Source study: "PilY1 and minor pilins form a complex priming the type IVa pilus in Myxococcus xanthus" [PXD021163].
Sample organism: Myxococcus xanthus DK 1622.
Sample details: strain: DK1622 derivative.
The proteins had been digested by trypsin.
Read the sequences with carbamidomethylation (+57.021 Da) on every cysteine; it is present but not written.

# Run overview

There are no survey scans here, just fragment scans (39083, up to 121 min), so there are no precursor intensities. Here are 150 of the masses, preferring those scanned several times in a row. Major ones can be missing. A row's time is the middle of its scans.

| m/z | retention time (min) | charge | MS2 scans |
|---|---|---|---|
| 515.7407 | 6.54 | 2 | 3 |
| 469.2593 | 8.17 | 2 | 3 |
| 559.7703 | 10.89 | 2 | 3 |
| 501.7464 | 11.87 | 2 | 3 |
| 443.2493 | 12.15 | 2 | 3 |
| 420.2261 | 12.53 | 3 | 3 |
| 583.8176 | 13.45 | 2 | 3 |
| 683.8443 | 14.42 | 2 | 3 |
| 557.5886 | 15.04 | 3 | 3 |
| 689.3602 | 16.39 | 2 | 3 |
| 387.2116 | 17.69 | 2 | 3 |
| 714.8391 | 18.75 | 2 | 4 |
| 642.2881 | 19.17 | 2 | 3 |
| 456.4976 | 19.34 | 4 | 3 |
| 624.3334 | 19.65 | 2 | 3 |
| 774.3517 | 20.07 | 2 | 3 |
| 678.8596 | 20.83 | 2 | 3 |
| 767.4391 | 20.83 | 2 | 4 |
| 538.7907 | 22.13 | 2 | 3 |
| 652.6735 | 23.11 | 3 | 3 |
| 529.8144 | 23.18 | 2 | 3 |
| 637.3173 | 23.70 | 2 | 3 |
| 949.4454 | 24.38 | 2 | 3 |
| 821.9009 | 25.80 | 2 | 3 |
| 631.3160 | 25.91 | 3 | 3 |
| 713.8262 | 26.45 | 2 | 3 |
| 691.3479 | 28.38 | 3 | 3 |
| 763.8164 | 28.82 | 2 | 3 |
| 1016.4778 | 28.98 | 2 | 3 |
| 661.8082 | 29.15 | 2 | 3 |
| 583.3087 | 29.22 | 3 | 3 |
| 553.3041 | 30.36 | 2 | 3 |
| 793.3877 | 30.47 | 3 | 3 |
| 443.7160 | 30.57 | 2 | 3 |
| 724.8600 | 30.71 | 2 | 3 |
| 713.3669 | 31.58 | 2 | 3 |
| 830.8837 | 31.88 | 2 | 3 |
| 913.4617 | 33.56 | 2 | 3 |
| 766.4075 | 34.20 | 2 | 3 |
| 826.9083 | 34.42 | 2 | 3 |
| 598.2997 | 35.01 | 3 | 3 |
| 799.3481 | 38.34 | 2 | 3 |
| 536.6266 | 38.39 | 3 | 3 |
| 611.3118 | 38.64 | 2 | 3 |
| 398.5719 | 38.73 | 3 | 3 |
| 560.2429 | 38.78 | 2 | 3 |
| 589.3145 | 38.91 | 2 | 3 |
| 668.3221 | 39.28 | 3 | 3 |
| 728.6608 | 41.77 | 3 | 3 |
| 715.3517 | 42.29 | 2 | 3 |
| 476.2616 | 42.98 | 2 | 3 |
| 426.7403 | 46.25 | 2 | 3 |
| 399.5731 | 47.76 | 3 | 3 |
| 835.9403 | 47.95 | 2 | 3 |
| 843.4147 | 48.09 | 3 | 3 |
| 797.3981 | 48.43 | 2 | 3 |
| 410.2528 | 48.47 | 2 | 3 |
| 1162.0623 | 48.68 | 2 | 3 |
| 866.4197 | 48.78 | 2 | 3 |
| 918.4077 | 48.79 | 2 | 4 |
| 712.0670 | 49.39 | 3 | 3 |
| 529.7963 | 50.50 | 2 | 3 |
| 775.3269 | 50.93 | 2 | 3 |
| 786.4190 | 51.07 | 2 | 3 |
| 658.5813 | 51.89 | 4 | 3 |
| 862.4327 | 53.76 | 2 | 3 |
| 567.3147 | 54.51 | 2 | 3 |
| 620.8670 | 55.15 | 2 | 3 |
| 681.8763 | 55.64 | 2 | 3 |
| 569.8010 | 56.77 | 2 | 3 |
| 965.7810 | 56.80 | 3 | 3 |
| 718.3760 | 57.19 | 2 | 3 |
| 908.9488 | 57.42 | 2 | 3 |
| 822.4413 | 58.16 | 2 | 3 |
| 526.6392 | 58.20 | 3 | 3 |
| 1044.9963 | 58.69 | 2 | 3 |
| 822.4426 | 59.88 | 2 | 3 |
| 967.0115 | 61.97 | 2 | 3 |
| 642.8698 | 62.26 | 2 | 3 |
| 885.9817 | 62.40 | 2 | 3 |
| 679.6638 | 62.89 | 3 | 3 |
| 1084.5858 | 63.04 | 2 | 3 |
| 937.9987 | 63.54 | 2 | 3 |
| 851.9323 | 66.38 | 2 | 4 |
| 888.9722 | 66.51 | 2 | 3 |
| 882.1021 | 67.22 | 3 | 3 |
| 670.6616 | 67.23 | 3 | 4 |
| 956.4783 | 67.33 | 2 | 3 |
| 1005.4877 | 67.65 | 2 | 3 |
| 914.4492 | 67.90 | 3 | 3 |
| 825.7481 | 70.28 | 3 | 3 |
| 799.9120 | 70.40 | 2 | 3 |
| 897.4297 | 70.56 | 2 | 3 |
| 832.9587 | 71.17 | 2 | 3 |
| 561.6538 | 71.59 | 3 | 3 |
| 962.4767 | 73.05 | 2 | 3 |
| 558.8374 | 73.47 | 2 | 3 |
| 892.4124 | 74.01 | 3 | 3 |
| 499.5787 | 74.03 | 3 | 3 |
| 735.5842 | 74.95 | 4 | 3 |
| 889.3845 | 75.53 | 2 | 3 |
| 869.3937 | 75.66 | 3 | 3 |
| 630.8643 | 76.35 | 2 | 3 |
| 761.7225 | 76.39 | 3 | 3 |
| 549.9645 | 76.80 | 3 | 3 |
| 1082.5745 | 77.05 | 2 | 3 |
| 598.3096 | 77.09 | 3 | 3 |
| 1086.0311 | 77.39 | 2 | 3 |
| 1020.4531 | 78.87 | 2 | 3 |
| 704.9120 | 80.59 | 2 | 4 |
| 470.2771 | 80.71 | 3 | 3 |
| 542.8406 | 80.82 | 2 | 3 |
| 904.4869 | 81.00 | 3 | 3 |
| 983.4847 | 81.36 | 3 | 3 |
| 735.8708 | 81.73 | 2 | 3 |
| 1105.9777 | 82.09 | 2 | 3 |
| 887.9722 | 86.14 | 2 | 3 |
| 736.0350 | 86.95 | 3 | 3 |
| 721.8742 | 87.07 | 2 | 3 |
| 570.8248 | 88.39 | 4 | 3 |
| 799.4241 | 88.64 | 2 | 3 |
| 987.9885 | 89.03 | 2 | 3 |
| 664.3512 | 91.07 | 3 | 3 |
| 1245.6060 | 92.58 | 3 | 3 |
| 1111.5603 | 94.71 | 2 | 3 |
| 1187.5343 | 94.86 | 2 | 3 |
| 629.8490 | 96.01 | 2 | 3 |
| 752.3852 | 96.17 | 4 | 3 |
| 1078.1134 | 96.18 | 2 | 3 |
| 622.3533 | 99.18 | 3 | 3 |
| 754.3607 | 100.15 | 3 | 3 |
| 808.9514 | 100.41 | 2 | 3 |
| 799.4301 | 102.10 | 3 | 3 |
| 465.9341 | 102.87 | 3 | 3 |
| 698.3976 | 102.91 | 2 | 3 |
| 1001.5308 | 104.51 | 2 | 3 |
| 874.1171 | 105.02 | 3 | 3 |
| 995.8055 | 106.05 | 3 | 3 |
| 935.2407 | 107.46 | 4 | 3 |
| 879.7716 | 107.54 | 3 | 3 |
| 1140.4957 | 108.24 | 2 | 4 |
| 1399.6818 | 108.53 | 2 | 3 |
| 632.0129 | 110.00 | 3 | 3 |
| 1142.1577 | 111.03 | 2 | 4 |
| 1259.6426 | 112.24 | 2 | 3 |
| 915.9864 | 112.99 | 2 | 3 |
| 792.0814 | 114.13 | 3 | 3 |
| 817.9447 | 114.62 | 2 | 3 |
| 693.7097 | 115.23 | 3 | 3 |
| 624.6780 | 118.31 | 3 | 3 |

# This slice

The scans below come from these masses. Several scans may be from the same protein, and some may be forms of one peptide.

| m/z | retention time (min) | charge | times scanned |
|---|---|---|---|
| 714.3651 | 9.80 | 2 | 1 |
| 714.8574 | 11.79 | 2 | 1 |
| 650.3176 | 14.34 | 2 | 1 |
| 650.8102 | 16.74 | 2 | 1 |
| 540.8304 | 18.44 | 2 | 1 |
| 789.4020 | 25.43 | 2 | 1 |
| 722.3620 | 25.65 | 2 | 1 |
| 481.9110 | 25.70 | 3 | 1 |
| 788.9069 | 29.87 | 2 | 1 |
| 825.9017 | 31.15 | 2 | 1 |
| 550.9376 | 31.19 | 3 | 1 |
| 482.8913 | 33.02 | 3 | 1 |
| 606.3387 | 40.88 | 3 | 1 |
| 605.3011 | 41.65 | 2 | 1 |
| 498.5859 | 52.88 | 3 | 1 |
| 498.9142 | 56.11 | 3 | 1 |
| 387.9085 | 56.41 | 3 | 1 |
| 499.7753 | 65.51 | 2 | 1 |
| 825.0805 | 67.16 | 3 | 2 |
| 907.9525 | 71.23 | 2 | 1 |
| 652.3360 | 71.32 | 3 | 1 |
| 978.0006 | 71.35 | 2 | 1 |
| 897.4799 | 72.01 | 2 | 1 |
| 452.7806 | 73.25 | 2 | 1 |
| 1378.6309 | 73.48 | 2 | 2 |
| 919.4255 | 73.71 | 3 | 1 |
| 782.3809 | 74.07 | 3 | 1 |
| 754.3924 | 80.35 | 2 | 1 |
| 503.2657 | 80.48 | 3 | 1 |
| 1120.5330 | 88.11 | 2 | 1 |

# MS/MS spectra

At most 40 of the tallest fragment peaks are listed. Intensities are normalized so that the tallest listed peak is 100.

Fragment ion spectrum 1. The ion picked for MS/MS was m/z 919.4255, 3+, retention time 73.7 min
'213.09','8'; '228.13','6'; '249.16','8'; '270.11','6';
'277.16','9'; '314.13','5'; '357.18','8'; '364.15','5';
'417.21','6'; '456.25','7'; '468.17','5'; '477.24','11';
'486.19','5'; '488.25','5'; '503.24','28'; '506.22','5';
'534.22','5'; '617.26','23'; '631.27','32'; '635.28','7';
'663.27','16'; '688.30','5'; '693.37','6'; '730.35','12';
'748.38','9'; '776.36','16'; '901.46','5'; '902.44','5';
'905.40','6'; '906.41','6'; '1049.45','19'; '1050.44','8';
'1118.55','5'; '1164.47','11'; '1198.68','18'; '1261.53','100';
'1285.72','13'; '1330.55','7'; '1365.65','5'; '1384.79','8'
Annotation:
y_4 503.24
y_5 +C 663.27
y_6 +L 776.36
y_7 +E 905.40
y_9 +GS 1049.45
y_10 +D 1164.47
y_11 +P 1261.53
y_11^2+ 631.27
b_2 +IY 277.16
b_4 +AE 477.24
a_2 249.16
PD internal 213.09
PDG internal 270.11
PES internal 314.13
YAE internal 364.15
PDGSE internal 486.19
PESGY internal 534.22
Likeliest peptide: IYAELSAPESGYTIPDGSELCPACR (prob. 90%)

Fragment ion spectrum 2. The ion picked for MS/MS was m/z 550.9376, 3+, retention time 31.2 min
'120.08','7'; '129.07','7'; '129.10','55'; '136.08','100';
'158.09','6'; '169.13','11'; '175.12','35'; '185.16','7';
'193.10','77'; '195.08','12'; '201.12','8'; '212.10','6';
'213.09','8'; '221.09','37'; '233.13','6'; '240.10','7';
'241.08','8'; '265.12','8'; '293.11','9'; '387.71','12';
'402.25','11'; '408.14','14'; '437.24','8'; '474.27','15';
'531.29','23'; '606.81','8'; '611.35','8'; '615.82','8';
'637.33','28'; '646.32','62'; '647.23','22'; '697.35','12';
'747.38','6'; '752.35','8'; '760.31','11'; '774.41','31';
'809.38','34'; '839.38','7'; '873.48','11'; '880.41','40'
Annotation:
y_1 +R 175.12
y_3 +VQ 402.25
y_4 +E 531.29
y_5 +N(deam) 646.32
y_6 +K 774.41
y_6^2+ 387.71
y_7 +V 873.48
y_7^2+ 437.24
y_10^2+ +EDI 615.82
y_11^2+ +Y 697.35
y_1-NH3 158.09
y_10-H2O^2+ 606.81
b_2-H2O 240.10
b_2-NH3 241.08
b_5-H2O 647.23
b_6-H2O 760.31
EY-CO internal 265.12
EY internal 293.11
YED internal 408.14
immonium Y 136.08
Likeliest peptide: QEYEDIVKN(deam)EVQR (prob. 99%)

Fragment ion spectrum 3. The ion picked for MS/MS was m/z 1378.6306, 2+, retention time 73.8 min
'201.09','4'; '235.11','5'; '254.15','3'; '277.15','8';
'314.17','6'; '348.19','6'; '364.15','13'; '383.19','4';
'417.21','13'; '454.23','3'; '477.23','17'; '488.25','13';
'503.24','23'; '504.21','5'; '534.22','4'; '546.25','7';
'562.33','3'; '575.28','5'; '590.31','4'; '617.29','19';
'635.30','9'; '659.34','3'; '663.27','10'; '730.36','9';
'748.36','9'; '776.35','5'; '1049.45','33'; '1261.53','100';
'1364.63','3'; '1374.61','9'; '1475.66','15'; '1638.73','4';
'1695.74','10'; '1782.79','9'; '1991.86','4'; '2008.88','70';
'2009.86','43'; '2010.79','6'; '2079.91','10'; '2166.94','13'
Same neutral mass as scan 1, in a different charge state and at about the same time. Recurring here: that scan's b_2, b_4, y_4, y_5, y_6, y_9 and y_11.
Annotation:
y_4 503.24
y_5 +C 663.27
y_6 +L 776.35
y_9 +GSE 1049.45
y_11 +PD 1261.53
y_12 +I 1374.61
y_13 +T 1475.66
y_14 +Y 1638.73
y_15 +G 1695.74
y_16 +S 1782.79
y_18 +PE 2008.88
y_19 +A 2079.91
y_20 +S 2166.94
b_2 +IY 277.15
b_3 +A 348.19
b_4 +E 477.23
b_5 +L 590.31
y_18-NH3 1991.86
b_6-H2O 659.34
b_13-H2O 1364.63
a_5 562.33
AE internal 201.09
YA internal 235.11
AEL internal 314.17
YAE internal 364.15
IPDG internal 383.19
PESGY internal 534.22
Likeliest peptide: IYAELSAPESGYTIPDGSELCPACR (prob. 99%)

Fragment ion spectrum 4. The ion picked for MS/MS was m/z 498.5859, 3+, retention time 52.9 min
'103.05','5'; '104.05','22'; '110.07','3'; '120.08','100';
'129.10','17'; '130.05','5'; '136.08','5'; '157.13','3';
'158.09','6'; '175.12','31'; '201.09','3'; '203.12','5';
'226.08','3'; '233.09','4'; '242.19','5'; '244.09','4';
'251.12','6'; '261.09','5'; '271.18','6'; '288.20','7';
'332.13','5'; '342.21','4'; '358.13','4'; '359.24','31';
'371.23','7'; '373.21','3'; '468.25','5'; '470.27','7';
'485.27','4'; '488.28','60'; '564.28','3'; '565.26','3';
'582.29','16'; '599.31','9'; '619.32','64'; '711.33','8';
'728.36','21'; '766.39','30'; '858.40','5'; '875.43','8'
Annotation:
y_1 +R 175.12
y_2 +L 288.20
y_3 +A 359.24
y_4 +E 488.28
y_5 +M 619.32
y_6 +F 766.39
b_2 +KL 242.19
b_3 +E 371.23
b_4 +N 485.27
b_5 +N 599.31
b_6 +E 728.36
b_7 +F 875.43
y_1-NH3 158.09
y_2-NH3 271.18
y_3-NH3 342.21
y_4-H2O 470.27
b_4-NH3 468.25
b_5-NH3 582.29
b_6-NH3 711.33
b_7-NH3 858.40
EA internal 201.09
EN-H2O internal 226.08
ME-CO internal 233.09
EN internal 244.09
ME internal 261.09
MEA internal 332.13
ENN internal 358.13
immonium M 104.05
immonium F 120.08
Likeliest peptide: KLENNEFMEALR (prob. 99%)

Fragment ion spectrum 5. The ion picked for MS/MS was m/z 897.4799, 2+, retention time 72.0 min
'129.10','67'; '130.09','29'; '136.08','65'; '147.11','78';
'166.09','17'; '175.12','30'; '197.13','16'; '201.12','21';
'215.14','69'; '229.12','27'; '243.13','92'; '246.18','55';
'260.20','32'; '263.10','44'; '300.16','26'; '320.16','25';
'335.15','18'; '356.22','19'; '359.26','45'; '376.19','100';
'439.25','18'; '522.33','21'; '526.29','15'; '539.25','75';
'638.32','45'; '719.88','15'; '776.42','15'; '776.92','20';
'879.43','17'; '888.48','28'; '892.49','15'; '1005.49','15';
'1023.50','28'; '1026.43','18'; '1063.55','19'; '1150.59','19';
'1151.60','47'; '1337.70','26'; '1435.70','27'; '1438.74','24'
Annotation:
y_1 +K 147.11
y_2 +V 246.18
y_3 +I 359.26
y_8 1023.50
y_9 +K 1151.60
y_11 +SV 1337.70
y_12 +T 1438.74
y_12^2+ 719.88
y_13^2+ +L 776.42
b_2 +EL 243.13
b_3 +L 356.22
b_12 1435.70
y_1-H2O 129.10
y_1-NH3 130.09
y_8-H2O 1005.49
b_4-H2O 439.25
b_5-H2O 526.29
a_2 215.14
precursor-H2O^2+ 888.48
DI-CO internal 201.12
DI internal 229.12
immonium Y 136.08
y_13^2+ 13C 776.92
Likeliest peptide: ELLTSVKQEYEDIVK (prob. 99%)

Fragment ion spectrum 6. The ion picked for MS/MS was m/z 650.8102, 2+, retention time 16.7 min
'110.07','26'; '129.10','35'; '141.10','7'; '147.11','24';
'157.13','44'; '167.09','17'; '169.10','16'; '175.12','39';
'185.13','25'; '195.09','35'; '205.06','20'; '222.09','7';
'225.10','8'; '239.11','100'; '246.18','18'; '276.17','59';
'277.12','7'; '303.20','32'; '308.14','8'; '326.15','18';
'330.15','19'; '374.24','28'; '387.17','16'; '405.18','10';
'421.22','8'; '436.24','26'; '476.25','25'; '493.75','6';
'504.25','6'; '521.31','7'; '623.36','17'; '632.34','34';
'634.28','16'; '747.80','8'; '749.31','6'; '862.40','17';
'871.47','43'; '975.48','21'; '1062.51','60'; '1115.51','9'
Annotation:
y_1 +R 175.12
y_2 +T 276.17
y_5 +NED 634.28
y_6 +N(deam) 749.31
y_7 +I 862.40
y_8 +L 975.48
y_9 +S 1062.51
b_2 +TH 239.11
b_3 +S 326.15
b_3-H2O 308.14
b_4-H2O 421.22
HS internal 225.10
immonium H 110.07
Likeliest peptide: THSLIN(deam)NEDTR (prob. 95%)

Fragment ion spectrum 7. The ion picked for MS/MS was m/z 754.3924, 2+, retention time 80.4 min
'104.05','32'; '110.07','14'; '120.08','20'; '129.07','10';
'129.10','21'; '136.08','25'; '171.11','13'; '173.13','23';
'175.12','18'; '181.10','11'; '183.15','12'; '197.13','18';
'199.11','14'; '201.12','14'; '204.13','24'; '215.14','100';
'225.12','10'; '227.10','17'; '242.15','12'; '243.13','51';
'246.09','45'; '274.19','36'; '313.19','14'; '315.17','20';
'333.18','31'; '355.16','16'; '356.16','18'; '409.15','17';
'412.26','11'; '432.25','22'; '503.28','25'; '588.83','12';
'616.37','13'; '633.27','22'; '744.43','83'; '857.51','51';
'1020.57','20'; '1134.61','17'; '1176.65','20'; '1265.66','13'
Annotation:
y_2 +GK 204.13
y_3 +E 333.18
y_4 +V 432.25
y_5 +A 503.28
y_6 +L 616.37
y_8 +GA 744.43
y_9 +I 857.51
y_10 +Y 1020.57
y_11 +N 1134.61
y_12 +M 1265.66
b_2 +EI 243.13
y_1-H2O 129.10
y_3-H2O 315.17
b_2-H2O 225.12
b_3-H2O 356.16
b_5-H2O 633.27
a_2 215.14
GA internal 129.07
IG internal 171.11
IGA internal 242.15
MN internal 246.09
GALA internal 313.19
MNY internal 409.15
immonium M 104.05
immonium Y 136.08
Likeliest peptide: EIMNYIGALAVEGK (prob. 99%)

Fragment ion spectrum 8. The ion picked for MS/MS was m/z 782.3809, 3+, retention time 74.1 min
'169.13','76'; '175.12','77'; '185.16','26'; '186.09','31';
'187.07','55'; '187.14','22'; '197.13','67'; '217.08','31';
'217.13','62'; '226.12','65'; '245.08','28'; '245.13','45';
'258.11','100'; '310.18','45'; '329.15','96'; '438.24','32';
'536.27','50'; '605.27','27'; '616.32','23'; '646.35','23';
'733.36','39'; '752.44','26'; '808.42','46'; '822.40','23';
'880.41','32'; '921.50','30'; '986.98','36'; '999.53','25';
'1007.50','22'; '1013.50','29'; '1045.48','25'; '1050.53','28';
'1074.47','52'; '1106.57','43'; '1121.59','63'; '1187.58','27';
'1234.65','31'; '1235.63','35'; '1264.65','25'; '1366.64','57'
Annotation:
y_2 +YK 310.18
y_4 +PE 536.27
y_7 +TNE 880.41
y_9 +GH 1074.47
y_10 +L 1187.58
y_14^2+ 822.40
y_17^2+ +TDI 986.98
b_2 +FP 245.13
b_9 1045.48
b_13^2+ 733.36
a_2 217.13
Likeliest peptide: FPQTDIDEVILGHTNEPEYK (prob. 90%)

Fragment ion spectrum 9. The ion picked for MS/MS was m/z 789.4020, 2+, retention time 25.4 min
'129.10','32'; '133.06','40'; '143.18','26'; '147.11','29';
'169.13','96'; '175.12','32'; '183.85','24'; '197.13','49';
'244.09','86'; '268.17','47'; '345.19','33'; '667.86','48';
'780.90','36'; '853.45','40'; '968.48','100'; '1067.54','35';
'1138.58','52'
Annotation:
y_1 +K 147.11
y_7 853.45
y_8 +N(deam) 968.48
y_9 +V 1067.54
y_10 +A 1138.58
y_12^2+ +PV 667.86
b_2 +DQ 244.09
y_1-H2O 129.10
precursor-NH3^2+ 780.90
PV-CO internal 169.13
PV internal 197.13
PVA internal 268.17
Likeliest peptide: DQPVAVN(deam)EALHQQK (prob. 90%)

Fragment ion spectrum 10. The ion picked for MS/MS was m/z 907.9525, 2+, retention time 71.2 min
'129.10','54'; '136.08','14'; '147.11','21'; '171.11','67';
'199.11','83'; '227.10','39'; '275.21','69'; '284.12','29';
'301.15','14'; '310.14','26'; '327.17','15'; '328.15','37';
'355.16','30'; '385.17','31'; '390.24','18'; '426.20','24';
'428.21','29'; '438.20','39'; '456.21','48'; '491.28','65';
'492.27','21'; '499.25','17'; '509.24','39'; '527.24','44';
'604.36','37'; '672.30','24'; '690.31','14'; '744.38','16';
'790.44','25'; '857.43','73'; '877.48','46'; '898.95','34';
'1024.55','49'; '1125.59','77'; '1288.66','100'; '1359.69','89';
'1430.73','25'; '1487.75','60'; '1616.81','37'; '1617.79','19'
Annotation:
y_1 +K 147.11
y_2 +K 275.21
y_3 +D 390.24
y_4 +T 491.28
y_5 +L 604.36
y_6 +W 790.44
y_7 +S 877.48
y_8 +F 1024.55
y_9 +T 1125.59
y_10 +Y 1288.66
y_11 +A 1359.69
y_12 +A 1430.73
y_13 +G 1487.75
y_13^2+ 744.38
y_14 +E 1616.81
y_15^2+ +P 857.43
b_2 +TP 199.11
b_3 +E 328.15
b_4 +G 385.17
b_5 +A 456.21
b_6 +A 527.24
b_7 +Y 690.31
y_1-H2O 129.10
b_3-H2O 310.14
b_5-H2O 438.20
b_6-H2O 509.24
b_7-H2O 672.30
a_2 171.11
a_5 428.21
a_6 499.25
precursor-H2O^2+ 898.95
PE internal 227.10
PEG internal 284.12
PEGA internal 355.16
PEGAA internal 426.20
immonium Y 136.08
Likeliest peptide: TPEGAAYTFSWLTDKK (prob. 99%)

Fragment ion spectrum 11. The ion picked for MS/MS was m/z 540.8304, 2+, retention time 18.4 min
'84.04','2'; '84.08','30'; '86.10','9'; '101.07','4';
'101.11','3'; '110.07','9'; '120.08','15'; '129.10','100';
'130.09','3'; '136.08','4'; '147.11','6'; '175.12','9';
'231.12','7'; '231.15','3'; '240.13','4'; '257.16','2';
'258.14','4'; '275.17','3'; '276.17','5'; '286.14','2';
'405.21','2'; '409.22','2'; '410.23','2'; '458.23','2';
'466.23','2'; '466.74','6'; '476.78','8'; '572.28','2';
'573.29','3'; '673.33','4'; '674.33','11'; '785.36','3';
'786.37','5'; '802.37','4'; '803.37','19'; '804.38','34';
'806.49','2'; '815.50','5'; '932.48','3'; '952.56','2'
Annotation:
y_1 +K 147.11
y_2 +Q 275.17
y_7 815.50
y_8 +H 952.56
y_8^2+ 476.78
b_7 806.49
y_1-H2O 129.10
y_1-NH3 130.09
y_2-H2O 257.16
y_2-NH3 258.14
a_1 101.11
immonium Q-NH3 84.04
immonium K-NH3 84.08
immonium L/I 86.10
immonium Q 101.07
immonium H 110.07
Likeliest peptide: KHNLSLLQK (prob. 99%)
Likely also present: FKETYYAR, 2+, precursor 539.27. Ions: y_1 175.12, b_2 276.17, b_3 405.21, y_3 409.22, y_4 572.28, y_5 673.33, y_6 802.37

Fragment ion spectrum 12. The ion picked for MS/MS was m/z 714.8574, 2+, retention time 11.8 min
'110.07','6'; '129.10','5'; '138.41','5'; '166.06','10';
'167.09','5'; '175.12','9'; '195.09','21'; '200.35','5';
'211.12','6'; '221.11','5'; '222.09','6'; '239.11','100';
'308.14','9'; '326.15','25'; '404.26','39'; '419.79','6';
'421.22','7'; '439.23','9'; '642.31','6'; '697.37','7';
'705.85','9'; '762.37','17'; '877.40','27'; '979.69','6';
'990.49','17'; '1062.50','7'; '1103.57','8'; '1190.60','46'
Against scan 6, this peptide measures about 128.09 Da heavier. Recurring here: that scan's b_2 and b_3. Shifted by that mass: scan 6's y_2 to 404.26 (y_3 here), y_5 to 762.37 (y_6 here), y_6 to 877.40 (y_7 here), y_7 to 990.49 (y_8 here), y_8 to 1103.57 (y_9 here).
Annotation:
y_3 +TRK 404.26
y_6 +NED 762.37
y_7 +N(deam) 877.40
y_8 +I 990.49
y_9 +L 1103.57
y_10 +S 1190.60
b_2 +TH 239.11
b_3 +S 326.15
b_4 +L 439.23
y_1-H2O 129.10
b_2-H2O 221.11
b_3-H2O 308.14
b_4-H2O 421.22
a_2 211.12
precursor-H2O^2+ 705.85
immonium H 110.07
Likeliest peptide: THSLIN(deam)NEDTRK (prob. 98%)

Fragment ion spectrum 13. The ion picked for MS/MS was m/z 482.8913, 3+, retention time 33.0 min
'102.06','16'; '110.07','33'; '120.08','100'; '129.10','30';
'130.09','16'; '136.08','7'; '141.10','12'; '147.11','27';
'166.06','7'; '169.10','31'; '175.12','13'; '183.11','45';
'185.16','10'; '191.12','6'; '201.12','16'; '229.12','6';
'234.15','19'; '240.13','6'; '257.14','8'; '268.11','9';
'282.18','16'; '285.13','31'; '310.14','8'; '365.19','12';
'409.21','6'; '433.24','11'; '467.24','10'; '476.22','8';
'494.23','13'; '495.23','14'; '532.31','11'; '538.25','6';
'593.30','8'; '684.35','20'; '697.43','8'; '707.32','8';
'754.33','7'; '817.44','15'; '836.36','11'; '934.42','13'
Annotation: -
Likeliest peptide: none found

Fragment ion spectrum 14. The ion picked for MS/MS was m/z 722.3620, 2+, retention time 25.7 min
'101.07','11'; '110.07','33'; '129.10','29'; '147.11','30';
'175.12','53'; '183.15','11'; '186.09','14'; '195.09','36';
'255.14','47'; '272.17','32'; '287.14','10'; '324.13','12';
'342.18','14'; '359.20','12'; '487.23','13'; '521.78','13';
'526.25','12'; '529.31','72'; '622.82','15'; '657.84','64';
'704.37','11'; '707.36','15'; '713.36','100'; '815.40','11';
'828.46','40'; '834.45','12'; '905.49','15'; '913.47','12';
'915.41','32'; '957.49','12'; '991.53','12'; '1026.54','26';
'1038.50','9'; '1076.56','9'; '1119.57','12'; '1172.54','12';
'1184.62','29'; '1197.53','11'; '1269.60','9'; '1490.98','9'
Annotation:
y_1 +R 175.12
y_2 +P 272.17
y_3 +S 359.20
y_5 +GI 529.31
y_8 +GLE 828.46
y_9 +E 957.49
y_12^2+ +SNR 657.84
b_4 487.23
b_8 915.41
b_11 +GIS 1172.54
b_12 +P 1269.60
y_2-NH3 255.14
y_3-NH3 342.18
precursor-H2O^2+ 713.36
Likeliest peptide: ESNREGLEGISPR (prob. 99%)

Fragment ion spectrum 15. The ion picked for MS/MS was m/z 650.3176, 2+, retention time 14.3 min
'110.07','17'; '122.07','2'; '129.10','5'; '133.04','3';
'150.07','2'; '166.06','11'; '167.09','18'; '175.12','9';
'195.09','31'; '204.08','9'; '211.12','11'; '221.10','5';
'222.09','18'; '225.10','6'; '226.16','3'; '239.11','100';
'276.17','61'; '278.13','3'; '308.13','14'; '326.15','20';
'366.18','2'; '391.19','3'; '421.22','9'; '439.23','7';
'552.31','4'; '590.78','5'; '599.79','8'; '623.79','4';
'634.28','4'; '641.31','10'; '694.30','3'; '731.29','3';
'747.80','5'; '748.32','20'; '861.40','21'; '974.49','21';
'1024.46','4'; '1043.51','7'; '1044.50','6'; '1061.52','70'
Against scan 6, this peptide measures about 0.99 Da lighter. Recurring here: scan 6's b_2, b_3, y_1, y_2 and y_5. Moved by the same mass: scan 6's y_6 to 748.32, y_7 to 861.40, y_8 to 974.49, y_9 to 1061.52.
Annotation:
y_1 +R 175.12
y_2 +T 276.17
y_3 +D 391.19
y_5 +NE 634.28
y_6 +N 748.32
y_7 +I 861.40
y_8 +L 974.49
y_9 +S 1061.52
y_10^2+ +H 599.79
b_2 +TH 239.11
b_3 +S 326.15
b_4 +L 439.23
b_5 +I 552.31
b_9 1024.46
y_6-NH3 731.29
y_9-H2O 1043.51
y_9-NH3 1044.50
y_10-H2O^2+ 590.78
b_2-H2O 221.10
b_3-H2O 308.13
b_4-H2O 421.22
a_2 211.12
precursor-H2O^2+ 641.31
HS internal 225.10
immonium H 110.07
Likeliest peptide: THSLINNEDTR (prob. 99%)

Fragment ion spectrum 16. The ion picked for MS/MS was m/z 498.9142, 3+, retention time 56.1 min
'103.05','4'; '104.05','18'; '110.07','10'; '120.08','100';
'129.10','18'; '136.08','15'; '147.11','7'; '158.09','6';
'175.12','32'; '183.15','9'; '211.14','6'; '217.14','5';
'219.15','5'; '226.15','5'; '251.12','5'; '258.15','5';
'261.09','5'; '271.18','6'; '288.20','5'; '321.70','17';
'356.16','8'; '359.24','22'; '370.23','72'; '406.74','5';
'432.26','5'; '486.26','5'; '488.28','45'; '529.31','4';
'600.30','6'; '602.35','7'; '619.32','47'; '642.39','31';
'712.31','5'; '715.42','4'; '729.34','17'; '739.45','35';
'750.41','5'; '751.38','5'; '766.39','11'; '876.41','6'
Against scan 4, this peptide measures about 0.98 Da heavier. Recurring here: scan 4's y_1, y_2, y_3, y_4, y_5 and y_6. Shifted by that mass: that scan's b_4 to 486.26, b_5 to 600.30, b_6 to 729.34, b_7 to 876.41.
Annotation:
y_1 +R 175.12
y_2 +L 288.20
y_3 +A 359.24
y_4 +E 488.28
y_5 +M 619.32
y_6 +F 766.39
b_4 486.26
b_5 +N 600.30
b_6 +E 729.34
b_7 +F 876.41
y_1-NH3 158.09
y_2-NH3 271.18
b_6-NH3 712.31
ME internal 261.09
immonium M 104.05
immonium F 120.08
Likeliest peptide: KLEN(deam)NEFMEALR (prob. 90%) or KLENN(deam)EFMEALR (prob. 5%)
Localization is not certain.

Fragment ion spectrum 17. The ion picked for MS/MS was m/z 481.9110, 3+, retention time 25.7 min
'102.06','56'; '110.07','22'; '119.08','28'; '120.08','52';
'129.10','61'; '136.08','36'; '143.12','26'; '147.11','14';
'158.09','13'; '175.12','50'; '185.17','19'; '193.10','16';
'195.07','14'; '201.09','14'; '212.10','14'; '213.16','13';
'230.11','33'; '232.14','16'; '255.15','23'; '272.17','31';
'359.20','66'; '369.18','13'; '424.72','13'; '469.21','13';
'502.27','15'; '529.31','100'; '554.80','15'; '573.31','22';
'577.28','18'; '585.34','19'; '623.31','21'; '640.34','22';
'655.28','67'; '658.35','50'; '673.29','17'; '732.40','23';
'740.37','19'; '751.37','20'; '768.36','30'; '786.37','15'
The same neutral mass as scan 14, in a different charge state and at about the same time. Recurring here: that scan's y_1, y_2, y_3 and y_5.
Annotation:
y_1 +R 175.12
y_2 +P 272.17
y_3 +S 359.20
y_5 +GI 529.31
y_6 +E 658.35
b_6 673.29
b_7 +L 786.37
y_1-NH3 158.09
y_2-NH3 255.15
y_6-H2O 640.34
b_4-H2O 469.21
b_6-H2O 655.28
b_7-H2O 768.36
a_1 102.06
Likeliest peptide: ESNREGLEGISPR (prob. 99%)

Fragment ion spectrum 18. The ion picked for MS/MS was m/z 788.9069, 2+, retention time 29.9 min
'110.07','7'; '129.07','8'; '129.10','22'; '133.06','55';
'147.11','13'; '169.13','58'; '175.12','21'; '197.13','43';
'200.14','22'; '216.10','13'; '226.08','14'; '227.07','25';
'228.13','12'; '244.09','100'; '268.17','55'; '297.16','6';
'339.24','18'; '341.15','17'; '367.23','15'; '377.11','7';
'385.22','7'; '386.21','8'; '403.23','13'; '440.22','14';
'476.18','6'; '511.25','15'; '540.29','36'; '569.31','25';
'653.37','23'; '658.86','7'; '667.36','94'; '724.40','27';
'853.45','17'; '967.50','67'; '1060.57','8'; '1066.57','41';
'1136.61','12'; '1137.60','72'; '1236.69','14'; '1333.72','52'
Relative to scan 9, the neutral mass is about 0.99 Da lighter. Recurring here: that scan's b_2, y_1 and y_7. Shifted by that mass, divided by the ion's charge: scan 9's y_8 to 967.50, y_9 to 1066.57, y_10 to 1137.60, y_12^2+ to 667.36.
Annotation:
y_1 +K 147.11
y_3 +QQ 403.23
y_4 +H 540.29
y_5 +L 653.37
y_6 +A 724.40
y_7 +E 853.45
y_8 +N 967.50
y_9 +V 1066.57
y_10 +A 1137.60
y_10^2+ 569.31
y_11 +V 1236.69
y_12 +P 1333.72
y_12^2+ 667.36
b_2 +DQ 244.09
b_3 +P 341.15
b_4 +V 440.22
b_5 +A 511.25
y_1-H2O 129.10
y_3-H2O 385.22
y_3-NH3 386.21
y_12-NH3^2+ 658.86
b_2-H2O 226.08
b_2-NH3 227.07
a_2 216.10
PV-CO internal 169.13
PV internal 197.13
PVA internal 268.17
PVAV internal 367.23
immonium H 110.07
Likeliest peptide: DQPVAVNEALHQQK (prob. 99%)

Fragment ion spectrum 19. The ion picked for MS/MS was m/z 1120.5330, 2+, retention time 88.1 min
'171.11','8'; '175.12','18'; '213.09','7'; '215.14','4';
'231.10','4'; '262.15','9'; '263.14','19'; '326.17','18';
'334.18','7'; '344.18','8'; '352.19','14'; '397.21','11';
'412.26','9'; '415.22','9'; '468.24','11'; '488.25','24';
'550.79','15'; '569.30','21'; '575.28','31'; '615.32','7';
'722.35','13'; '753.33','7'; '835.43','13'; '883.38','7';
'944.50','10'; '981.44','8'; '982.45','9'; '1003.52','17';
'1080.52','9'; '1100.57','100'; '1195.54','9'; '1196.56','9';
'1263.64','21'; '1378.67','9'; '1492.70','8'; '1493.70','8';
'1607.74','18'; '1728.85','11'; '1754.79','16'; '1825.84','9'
Annotation:
y_1 +R 175.12
y_2 +S 262.15
y_4 +PE 488.25
y_5 +S 575.28
y_6 +F 722.35
y_7 +L 835.43
y_9 +PA 1003.52
y_10 +P 1100.57
y_10^2+ 550.79
y_11 +Y 1263.64
y_12 +D 1378.67
y_13 +N 1492.70
y_14 +D 1607.74
y_15 +F 1754.79
y_16 +A 1825.84
b_2 +ET 231.10
b_3 +L 344.18
b_4 +A 415.22
b_2-H2O 213.09
b_3-H2O 326.17
b_4-H2O 397.21
b_5-H2O 468.24
b_6-H2O 615.32
TL internal 215.14
y_13 13C 1493.70
Likeliest peptide: ETLAAFDNDYPPALFSPESR (prob. 99%)

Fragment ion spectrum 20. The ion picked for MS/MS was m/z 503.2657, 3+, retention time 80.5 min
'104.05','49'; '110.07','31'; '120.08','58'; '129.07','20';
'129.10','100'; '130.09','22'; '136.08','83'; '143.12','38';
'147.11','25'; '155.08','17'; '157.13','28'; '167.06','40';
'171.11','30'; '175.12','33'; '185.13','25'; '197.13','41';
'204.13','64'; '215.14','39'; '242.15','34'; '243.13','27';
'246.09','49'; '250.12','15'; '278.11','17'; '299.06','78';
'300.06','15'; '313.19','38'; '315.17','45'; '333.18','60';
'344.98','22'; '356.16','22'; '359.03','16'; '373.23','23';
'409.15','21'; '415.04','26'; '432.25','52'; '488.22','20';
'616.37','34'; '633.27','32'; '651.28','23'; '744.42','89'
The same neutral mass as scan 7, at another charge and at about the same time. Recurring here: that scan's b_2, y_2, y_3, y_4, y_6 and y_8.
Annotation:
y_1 +K 147.11
y_2 +G 204.13
y_3 +E 333.18
y_4 +V 432.25
y_6 +LA 616.37
y_8 +GA 744.42
b_2 +EI 243.13
b_4 +MN 488.22
b_5 +Y 651.28
y_1-H2O 129.10
y_1-NH3 130.09
y_3-H2O 315.17
b_3-H2O 356.16
b_5-H2O 633.27
a_2 215.14
GA internal 129.07
IG-CO internal 143.12
AL-CO internal 157.13
IG internal 171.11
AL internal 185.13
IGA internal 242.15
MN internal 246.09
NY-CO internal 250.12
NY internal 278.11
GALA internal 313.19
MNY internal 409.15
immonium M 104.05
immonium Y 136.08
Likeliest peptide: EIMNYIGALAVEGK (prob. 99%)

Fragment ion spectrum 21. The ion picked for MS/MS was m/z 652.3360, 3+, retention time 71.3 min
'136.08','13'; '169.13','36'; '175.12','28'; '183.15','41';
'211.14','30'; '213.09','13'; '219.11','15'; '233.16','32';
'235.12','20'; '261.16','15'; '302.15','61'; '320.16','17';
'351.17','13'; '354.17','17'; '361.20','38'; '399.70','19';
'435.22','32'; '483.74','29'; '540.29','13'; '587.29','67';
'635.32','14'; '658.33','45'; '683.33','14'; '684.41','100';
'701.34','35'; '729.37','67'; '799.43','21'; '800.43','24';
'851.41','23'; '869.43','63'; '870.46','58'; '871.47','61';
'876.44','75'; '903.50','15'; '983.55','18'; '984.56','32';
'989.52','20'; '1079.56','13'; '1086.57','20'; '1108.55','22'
Annotation:
y_1 +R 175.12
y_2 +W 361.20
y_4 +PE 587.29
y_5 +A 658.33
y_6 +A 729.37
y_7 +F 876.44
y_8 +L 989.52
y_9 +P 1086.57
b_2 +HP 235.12
b_6 701.34
b_6^2+ 351.17
b_7^2+ +P 399.70
b_8 +A 869.43
b_8^2+ 435.22
b_9^2+ +P 483.74
b_10 +L 1079.56
b_10^2+ 540.29
b_3-H2O 354.17
b_6-H2O 683.33
b_8-H2O 851.41
LP-CO internal 183.15
LP internal 211.14
FA internal 219.11
LF-CO internal 233.16
LF internal 261.16
Likeliest peptide: HPHSELPAPLFAAPEWR (prob. 99%)
Likely also present: ATFIADPEGIIR, 2+, precursor 651.86. Ions: b_3 320.16, y_6 684.41, y_7 799.43, y_9 983.55

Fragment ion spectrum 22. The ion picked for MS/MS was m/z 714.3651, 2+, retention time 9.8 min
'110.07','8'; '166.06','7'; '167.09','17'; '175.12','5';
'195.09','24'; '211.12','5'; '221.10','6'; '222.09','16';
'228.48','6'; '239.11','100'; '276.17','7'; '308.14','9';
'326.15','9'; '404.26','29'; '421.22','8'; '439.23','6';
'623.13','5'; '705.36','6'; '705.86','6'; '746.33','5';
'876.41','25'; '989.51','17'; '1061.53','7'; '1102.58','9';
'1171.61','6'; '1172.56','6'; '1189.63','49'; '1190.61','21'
Relative to scan 12, the neutral mass is about 0.98 Da lighter. Shared peaks include scan 12's b_2, b_3, b_4 and y_3. Shifted by that mass: that scan's y_7 to 876.41, y_8 to 989.51, y_9 to 1102.58, y_10 to 1189.63.
Annotation:
y_3 +TRK 404.26
y_7 876.41
y_8 +I 989.51
y_9 +L 1102.58
y_10 +S 1189.63
b_2 +TH 239.11
b_3 +S 326.15
b_4 +L 439.23
y_10-H2O 1171.61
b_2-H2O 221.10
b_3-H2O 308.14
b_4-H2O 421.22
a_2 211.12
precursor-H2O^2+ 705.36
precursor-NH3^2+ 705.86
immonium H 110.07
Likeliest peptide: THSLINNEDTRK (prob. 90%)

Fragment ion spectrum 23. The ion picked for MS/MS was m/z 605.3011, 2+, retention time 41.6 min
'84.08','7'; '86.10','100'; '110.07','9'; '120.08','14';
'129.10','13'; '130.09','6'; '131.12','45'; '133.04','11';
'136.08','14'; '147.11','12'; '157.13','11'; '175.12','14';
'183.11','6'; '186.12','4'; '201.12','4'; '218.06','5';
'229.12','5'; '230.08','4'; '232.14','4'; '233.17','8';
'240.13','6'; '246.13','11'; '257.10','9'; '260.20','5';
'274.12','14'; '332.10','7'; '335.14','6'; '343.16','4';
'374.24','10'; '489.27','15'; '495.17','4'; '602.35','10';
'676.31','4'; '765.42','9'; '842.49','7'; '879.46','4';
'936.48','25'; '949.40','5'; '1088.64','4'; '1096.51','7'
Annotation:
y_1 +K 147.11
y_2 +I 260.20
y_3 +N 374.24
y_4 +D 489.27
y_5 +I 602.35
y_6 +Y 765.42
y_7 +N 879.46
y_8 +G 936.48
y_9 +C 1096.51
b_2 +LC 274.12
y_1-H2O 129.10
y_1-NH3 130.09
a_2 246.13
ID-CO internal 201.12
CG internal 218.06
ID internal 229.12
DN internal 230.08
CGN internal 332.10
GNY internal 335.14
IDN internal 343.16
CGNY internal 495.17
immonium K-NH3 84.08
immonium L/I 86.10
immonium C(cam) 133.04
immonium Y 136.08
Likeliest peptide: LCGNYIDNIK (prob. 99%)

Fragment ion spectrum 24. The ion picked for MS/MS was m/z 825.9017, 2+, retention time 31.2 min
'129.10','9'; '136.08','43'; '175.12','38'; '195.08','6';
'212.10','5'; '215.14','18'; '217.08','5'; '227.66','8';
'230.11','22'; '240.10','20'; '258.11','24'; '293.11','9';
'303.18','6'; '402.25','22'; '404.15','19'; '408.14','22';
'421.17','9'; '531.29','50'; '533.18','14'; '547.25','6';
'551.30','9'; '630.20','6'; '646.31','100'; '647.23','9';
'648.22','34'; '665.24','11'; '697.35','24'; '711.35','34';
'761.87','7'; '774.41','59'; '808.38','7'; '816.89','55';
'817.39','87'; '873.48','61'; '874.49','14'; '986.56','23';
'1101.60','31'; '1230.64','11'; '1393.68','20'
The same neutral mass as scan 2, at another charge and at about the same time. Shared peaks include that scan's y_1, y_3, y_4, y_5, y_6, y_7 and y_11^2+.
Annotation:
y_1 +R 175.12
y_2 +Q 303.18
y_3 +V 402.25
y_4 +E 531.29
y_5 +N(deam) 646.31
y_6 +K 774.41
y_7 +V 873.48
y_8 +I 986.56
y_9 +D 1101.60
y_9^2+ 551.30
y_10 +E 1230.64
y_11 +Y 1393.68
y_11^2+ 697.35
y_12^2+ +E 761.87
b_2 +QE 258.11
b_3 +Y 421.17
b_5 +ED 665.24
b_2-H2O 240.10
b_3-NH3 404.15
b_4-NH3 533.18
b_5-H2O 647.23
b_5-NH3 648.22
a_2 230.11
precursor-H2O^2+ 816.89
precursor-NH3^2+ 817.39
EY internal 293.11
YED internal 408.14
immonium Y 136.08
Likeliest peptide: QEYEDIVKN(deam)EVQR (prob. 99%)

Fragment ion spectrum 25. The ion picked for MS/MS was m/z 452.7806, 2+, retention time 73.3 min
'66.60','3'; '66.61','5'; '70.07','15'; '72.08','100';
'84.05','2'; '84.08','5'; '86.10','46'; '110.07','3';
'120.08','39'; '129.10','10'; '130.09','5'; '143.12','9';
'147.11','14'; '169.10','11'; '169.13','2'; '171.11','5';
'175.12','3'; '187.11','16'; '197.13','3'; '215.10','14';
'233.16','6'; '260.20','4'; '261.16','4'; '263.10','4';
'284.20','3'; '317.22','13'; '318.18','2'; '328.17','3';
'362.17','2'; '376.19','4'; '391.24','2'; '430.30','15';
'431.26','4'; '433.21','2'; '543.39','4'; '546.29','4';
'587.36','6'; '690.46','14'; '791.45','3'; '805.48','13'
Annotation:
y_1 +K 147.11
y_2 +I 260.20
y_3 +G 317.22
y_4 +L 430.30
y_5 +I 543.39
y_6 +F 690.46
y_7 +D 805.48
b_2 +VD 215.10
b_3 +F 362.17
y_1-H2O 129.10
y_1-NH3 130.09
a_2 187.11
LG-CO internal 143.12
LG internal 171.11
FI-CO internal 233.16
FI internal 261.16
DF internal 263.10
ILG internal 284.20
DFI internal 376.19
immonium V 72.08
immonium K-NH3 84.08
immonium L/I 86.10
immonium F 120.08
Likeliest peptide: VDFILGIK (prob. 99%)

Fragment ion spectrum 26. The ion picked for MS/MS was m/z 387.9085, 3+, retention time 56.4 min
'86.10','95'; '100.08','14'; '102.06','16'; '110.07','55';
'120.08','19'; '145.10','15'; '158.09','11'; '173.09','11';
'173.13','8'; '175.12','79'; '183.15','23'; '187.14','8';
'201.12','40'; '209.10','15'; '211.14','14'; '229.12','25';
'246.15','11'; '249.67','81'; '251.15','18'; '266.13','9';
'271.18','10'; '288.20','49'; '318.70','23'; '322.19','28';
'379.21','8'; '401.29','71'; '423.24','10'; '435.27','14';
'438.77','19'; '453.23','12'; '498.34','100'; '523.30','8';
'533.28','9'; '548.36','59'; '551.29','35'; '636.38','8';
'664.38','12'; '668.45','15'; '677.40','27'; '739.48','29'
Annotation:
y_1 +R 175.12
y_2 +L 288.20
y_3 +L 401.29
y_4 +P 498.34
y_4^2+ 249.67
y_6 +GL 668.45
y_7 +A 739.48
y_8^2+ +H 438.77
b_2 +AT 173.09
b_4 +LH 423.24
b_6 +AG 551.29
b_7 +L 664.38
y_1-NH3 158.09
y_2-NH3 271.18
b_6-H2O 533.28
a_2 145.10
a_6 523.30
a_7 636.38
LP-CO internal 183.15
HA internal 209.10
LP internal 211.14
LH internal 251.15
HAG internal 266.13
LHA internal 322.19
LHAG internal 379.21
immonium L/I 86.10
immonium H 110.07
Likeliest peptide: ATLHAGLPLLR (prob. 99%)

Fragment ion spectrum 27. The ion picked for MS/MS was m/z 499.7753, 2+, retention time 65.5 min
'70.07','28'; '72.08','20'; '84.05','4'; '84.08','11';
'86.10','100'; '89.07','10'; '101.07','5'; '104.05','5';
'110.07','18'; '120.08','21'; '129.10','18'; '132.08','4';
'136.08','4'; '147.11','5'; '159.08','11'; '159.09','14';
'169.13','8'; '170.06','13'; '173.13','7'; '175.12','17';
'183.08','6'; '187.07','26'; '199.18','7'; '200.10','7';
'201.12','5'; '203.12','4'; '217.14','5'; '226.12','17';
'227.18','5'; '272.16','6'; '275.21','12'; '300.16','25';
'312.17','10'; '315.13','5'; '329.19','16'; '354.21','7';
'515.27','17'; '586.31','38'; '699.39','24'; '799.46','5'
Annotation:
y_1 +R 175.12
y_3 +PG 329.19
y_4 +W 515.27
y_5 +A 586.31
y_6 +L 699.39
b_2 +DA 187.07
b_3 +L 300.16
y_3-NH3 312.17
a_2 159.08
a_3 272.16
LL-CO internal 199.18
LL internal 227.18
immonium P 70.07
immonium L/I 86.10
immonium W 159.09
Likeliest peptide: DALLAWPGR (prob. 99%)

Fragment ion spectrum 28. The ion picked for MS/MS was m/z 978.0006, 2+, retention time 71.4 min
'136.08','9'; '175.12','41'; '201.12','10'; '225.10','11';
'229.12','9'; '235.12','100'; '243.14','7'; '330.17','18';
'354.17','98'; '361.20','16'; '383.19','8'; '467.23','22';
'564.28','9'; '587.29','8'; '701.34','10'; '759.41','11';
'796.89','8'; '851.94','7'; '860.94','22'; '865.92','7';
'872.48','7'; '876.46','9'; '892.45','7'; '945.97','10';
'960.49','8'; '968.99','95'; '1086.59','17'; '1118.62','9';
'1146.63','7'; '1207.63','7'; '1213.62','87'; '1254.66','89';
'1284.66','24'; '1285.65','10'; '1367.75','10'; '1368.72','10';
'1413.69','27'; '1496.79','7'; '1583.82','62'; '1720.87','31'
Same neutral mass as scan 21, in a different charge state and at about the same time. Recurring here: that scan's b_2, b_6, y_1, y_2, y_4 and y_9.
Annotation:
y_1 +R 175.12
y_2 +W 361.20
y_4 +PE 587.29
y_9 1086.59
y_11 +PA 1254.66
y_12 +L 1367.75
y_13 +E 1496.79
y_14 +S 1583.82
y_15 +H 1720.87
y_15^2+ 860.94
b_2 +HP 235.12
b_6 701.34
b_13 1368.72
y_15-H2O^2+ 851.94
b_3-H2O 354.17
precursor-H2O^2+ 968.99
HS internal 225.10
EL internal 243.14
SEL internal 330.17
HSEL internal 467.23
PHSEL internal 564.28
Likeliest peptide: HPHSELPAPLFAAPEWR (prob. 99%)

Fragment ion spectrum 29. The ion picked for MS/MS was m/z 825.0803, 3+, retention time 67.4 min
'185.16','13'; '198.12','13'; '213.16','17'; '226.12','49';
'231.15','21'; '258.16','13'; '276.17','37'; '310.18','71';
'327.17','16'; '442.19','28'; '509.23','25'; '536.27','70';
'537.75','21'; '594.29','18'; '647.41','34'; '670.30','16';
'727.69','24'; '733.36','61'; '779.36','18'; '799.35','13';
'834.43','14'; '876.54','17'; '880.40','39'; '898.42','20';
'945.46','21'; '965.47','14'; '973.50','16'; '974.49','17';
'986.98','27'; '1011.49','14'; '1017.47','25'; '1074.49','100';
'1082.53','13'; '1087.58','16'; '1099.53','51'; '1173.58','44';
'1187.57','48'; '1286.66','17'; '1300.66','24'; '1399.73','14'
Compared with scan 8, this peptide measures about 128.10 Da heavier. Recurring here: that scan's y_2, y_4, y_7, y_10 and y_17^2+. Moved by the same mass: that scan's b_9 to 1173.58 (b_10 here).
Annotation:
y_2 +YK 310.18
y_4 +PE 536.27
y_6 +NE 779.36
y_7 +T 880.40
y_8 +H 1017.47
y_8^2+ 509.23
y_10 +LG 1187.57
y_10^2+ 594.29
y_11 +I 1300.66
y_17^2+ 986.98
y_19^2+ +PQ 1099.53
y_19^3+ 733.36
b_2 +KF 276.17
b_8 945.46
b_9^2+ +E 537.75
b_10 +V 1173.58
b_11 +I 1286.66
b_12 +L 1399.73
b_19^2+ 1082.53
b_2-H2O 258.16
VI-CO internal 185.16
PQ-CO internal 198.12
VI internal 213.16
PQ internal 226.12
PQT internal 327.17
PQTD internal 442.19
PQTDID internal 670.30
Likeliest peptide: KFPQTDIDEVILGHTNEPEYK (prob. 99%)

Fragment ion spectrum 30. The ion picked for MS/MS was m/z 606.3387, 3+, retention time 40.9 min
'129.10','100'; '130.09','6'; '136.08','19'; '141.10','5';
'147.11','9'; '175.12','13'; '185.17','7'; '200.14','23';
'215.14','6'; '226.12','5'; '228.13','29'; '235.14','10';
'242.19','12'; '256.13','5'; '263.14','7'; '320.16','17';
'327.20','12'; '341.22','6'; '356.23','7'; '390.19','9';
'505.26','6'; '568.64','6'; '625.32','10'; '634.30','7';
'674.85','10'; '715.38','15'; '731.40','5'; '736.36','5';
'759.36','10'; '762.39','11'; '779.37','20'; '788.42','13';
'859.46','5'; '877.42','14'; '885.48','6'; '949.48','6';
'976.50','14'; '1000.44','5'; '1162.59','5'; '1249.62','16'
Annotation:
y_1 +K 147.11
y_4 +TQE 505.26
y_5 +E 634.30
y_6 +K 762.39
y_7 +D 877.42
y_8 +V 976.50
y_10 +SV 1162.59
y_11 +S 1249.62
y_11^2+ 625.32
y_12^2+ +V 674.85
y_13^2+ +L 731.40
y_14^2+ +N 788.42
y_15^3+ +K 568.64
b_2 +LK 242.19
b_3 +N 356.23
y_1-H2O 129.10
y_1-NH3 130.09
NLV internal 327.20
Likeliest peptide: LKNLVSSVVDKETQEK (prob. 99%)

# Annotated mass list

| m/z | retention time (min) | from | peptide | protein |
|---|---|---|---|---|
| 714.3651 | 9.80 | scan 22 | THSLINNEDTRK | prkA |
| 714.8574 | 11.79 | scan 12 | THSLIN(deam)NEDTRK | prkA |
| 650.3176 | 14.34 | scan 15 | THSLINNEDTR | prkA |
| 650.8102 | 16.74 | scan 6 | THSLIN(deam)NEDTR | prkA |
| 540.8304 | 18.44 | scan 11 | KHNLSLLQK | prkA |
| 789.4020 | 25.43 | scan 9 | DQPVAVN(deam)EALHQQK | Uncharacterized protein (Q1D1Z5) |
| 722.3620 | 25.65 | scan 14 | ESNREGLEGISPR | prkA |
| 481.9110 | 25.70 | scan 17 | ESNREGLEGISPR | prkA |
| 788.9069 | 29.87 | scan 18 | DQPVAVNEALHQQK | Uncharacterized protein (Q1D1Z5) |
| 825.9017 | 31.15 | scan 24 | QEYEDIVKN(deam)EVQR | prkA |
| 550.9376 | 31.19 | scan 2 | QEYEDIVKN(deam)EVQR | prkA |
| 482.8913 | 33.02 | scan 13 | unlabelled | - |
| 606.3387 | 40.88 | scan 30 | LKNLVSSVVDKETQEK | prkA |
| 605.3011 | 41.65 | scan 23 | LCGNYIDNIK | prkA |
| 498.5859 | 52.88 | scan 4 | KLENNEFMEALR | prkA |
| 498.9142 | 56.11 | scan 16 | KLEN(deam)NEFMEALR (site uncertain) | prkA |
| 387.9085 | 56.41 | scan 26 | ATLHAGLPLLR | Uncharacterized protein (Q1D1Z5) |
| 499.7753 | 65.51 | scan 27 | DALLAWPGR | Uncharacterized protein (Q1D1Z5) |
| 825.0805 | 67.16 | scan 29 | KFPQTDIDEVILGHTNEPEYK | prkA |
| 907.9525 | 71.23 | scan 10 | TPEGAAYTFSWLTDKK | prkA |
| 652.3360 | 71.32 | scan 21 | HPHSELPAPLFAAPEWR | Uncharacterized protein (Q1D1Z5) |
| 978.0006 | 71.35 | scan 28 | HPHSELPAPLFAAPEWR | Uncharacterized protein (Q1D1Z5) |
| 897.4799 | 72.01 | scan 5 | ELLTSVKQEYEDIVK | prkA |
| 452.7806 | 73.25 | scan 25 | VDFILGIK | Uncharacterized protein (Q1D1Z5) |
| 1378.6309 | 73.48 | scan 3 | IYAELSAPESGYTIPDGSELCPACR | prkA |
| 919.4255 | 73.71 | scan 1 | IYAELSAPESGYTIPDGSELCPACR | prkA |
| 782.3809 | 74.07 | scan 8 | FPQTDIDEVILGHTNEPEYK | prkA |
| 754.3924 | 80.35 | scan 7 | EIMNYIGALAVEGK | prkA |
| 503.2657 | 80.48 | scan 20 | EIMNYIGALAVEGK | prkA |
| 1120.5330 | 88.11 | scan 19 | ETLAAFDNDYPPALFSPESR | Uncharacterized protein (Q1D1Z5) |

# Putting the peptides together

- Scans 1, 2, 3, 4, 5, 6, 7, 8, 10, 11, 12, 14, 15, 16, 17, 20, 22, 23, 24, 29 and 30: 14 peptides of PrkA protein (prkA, Q1D060). These scans cover residues 143-158, 189-213, 329-361, 418-426, 449-461, 495-506, 510-529, 541-550, 594-607 and 635-650 of its 687 residues.
- Scans 9, 18, 19, 21, 25, 26, 27 and 28: 6 peptides of Uncharacterized protein (MXAN_5175, Q1D1Z5). These scans cover residues 359-378, 409-416, 427-443, 490-503, 509-519 and 654-662 of its 713 residues.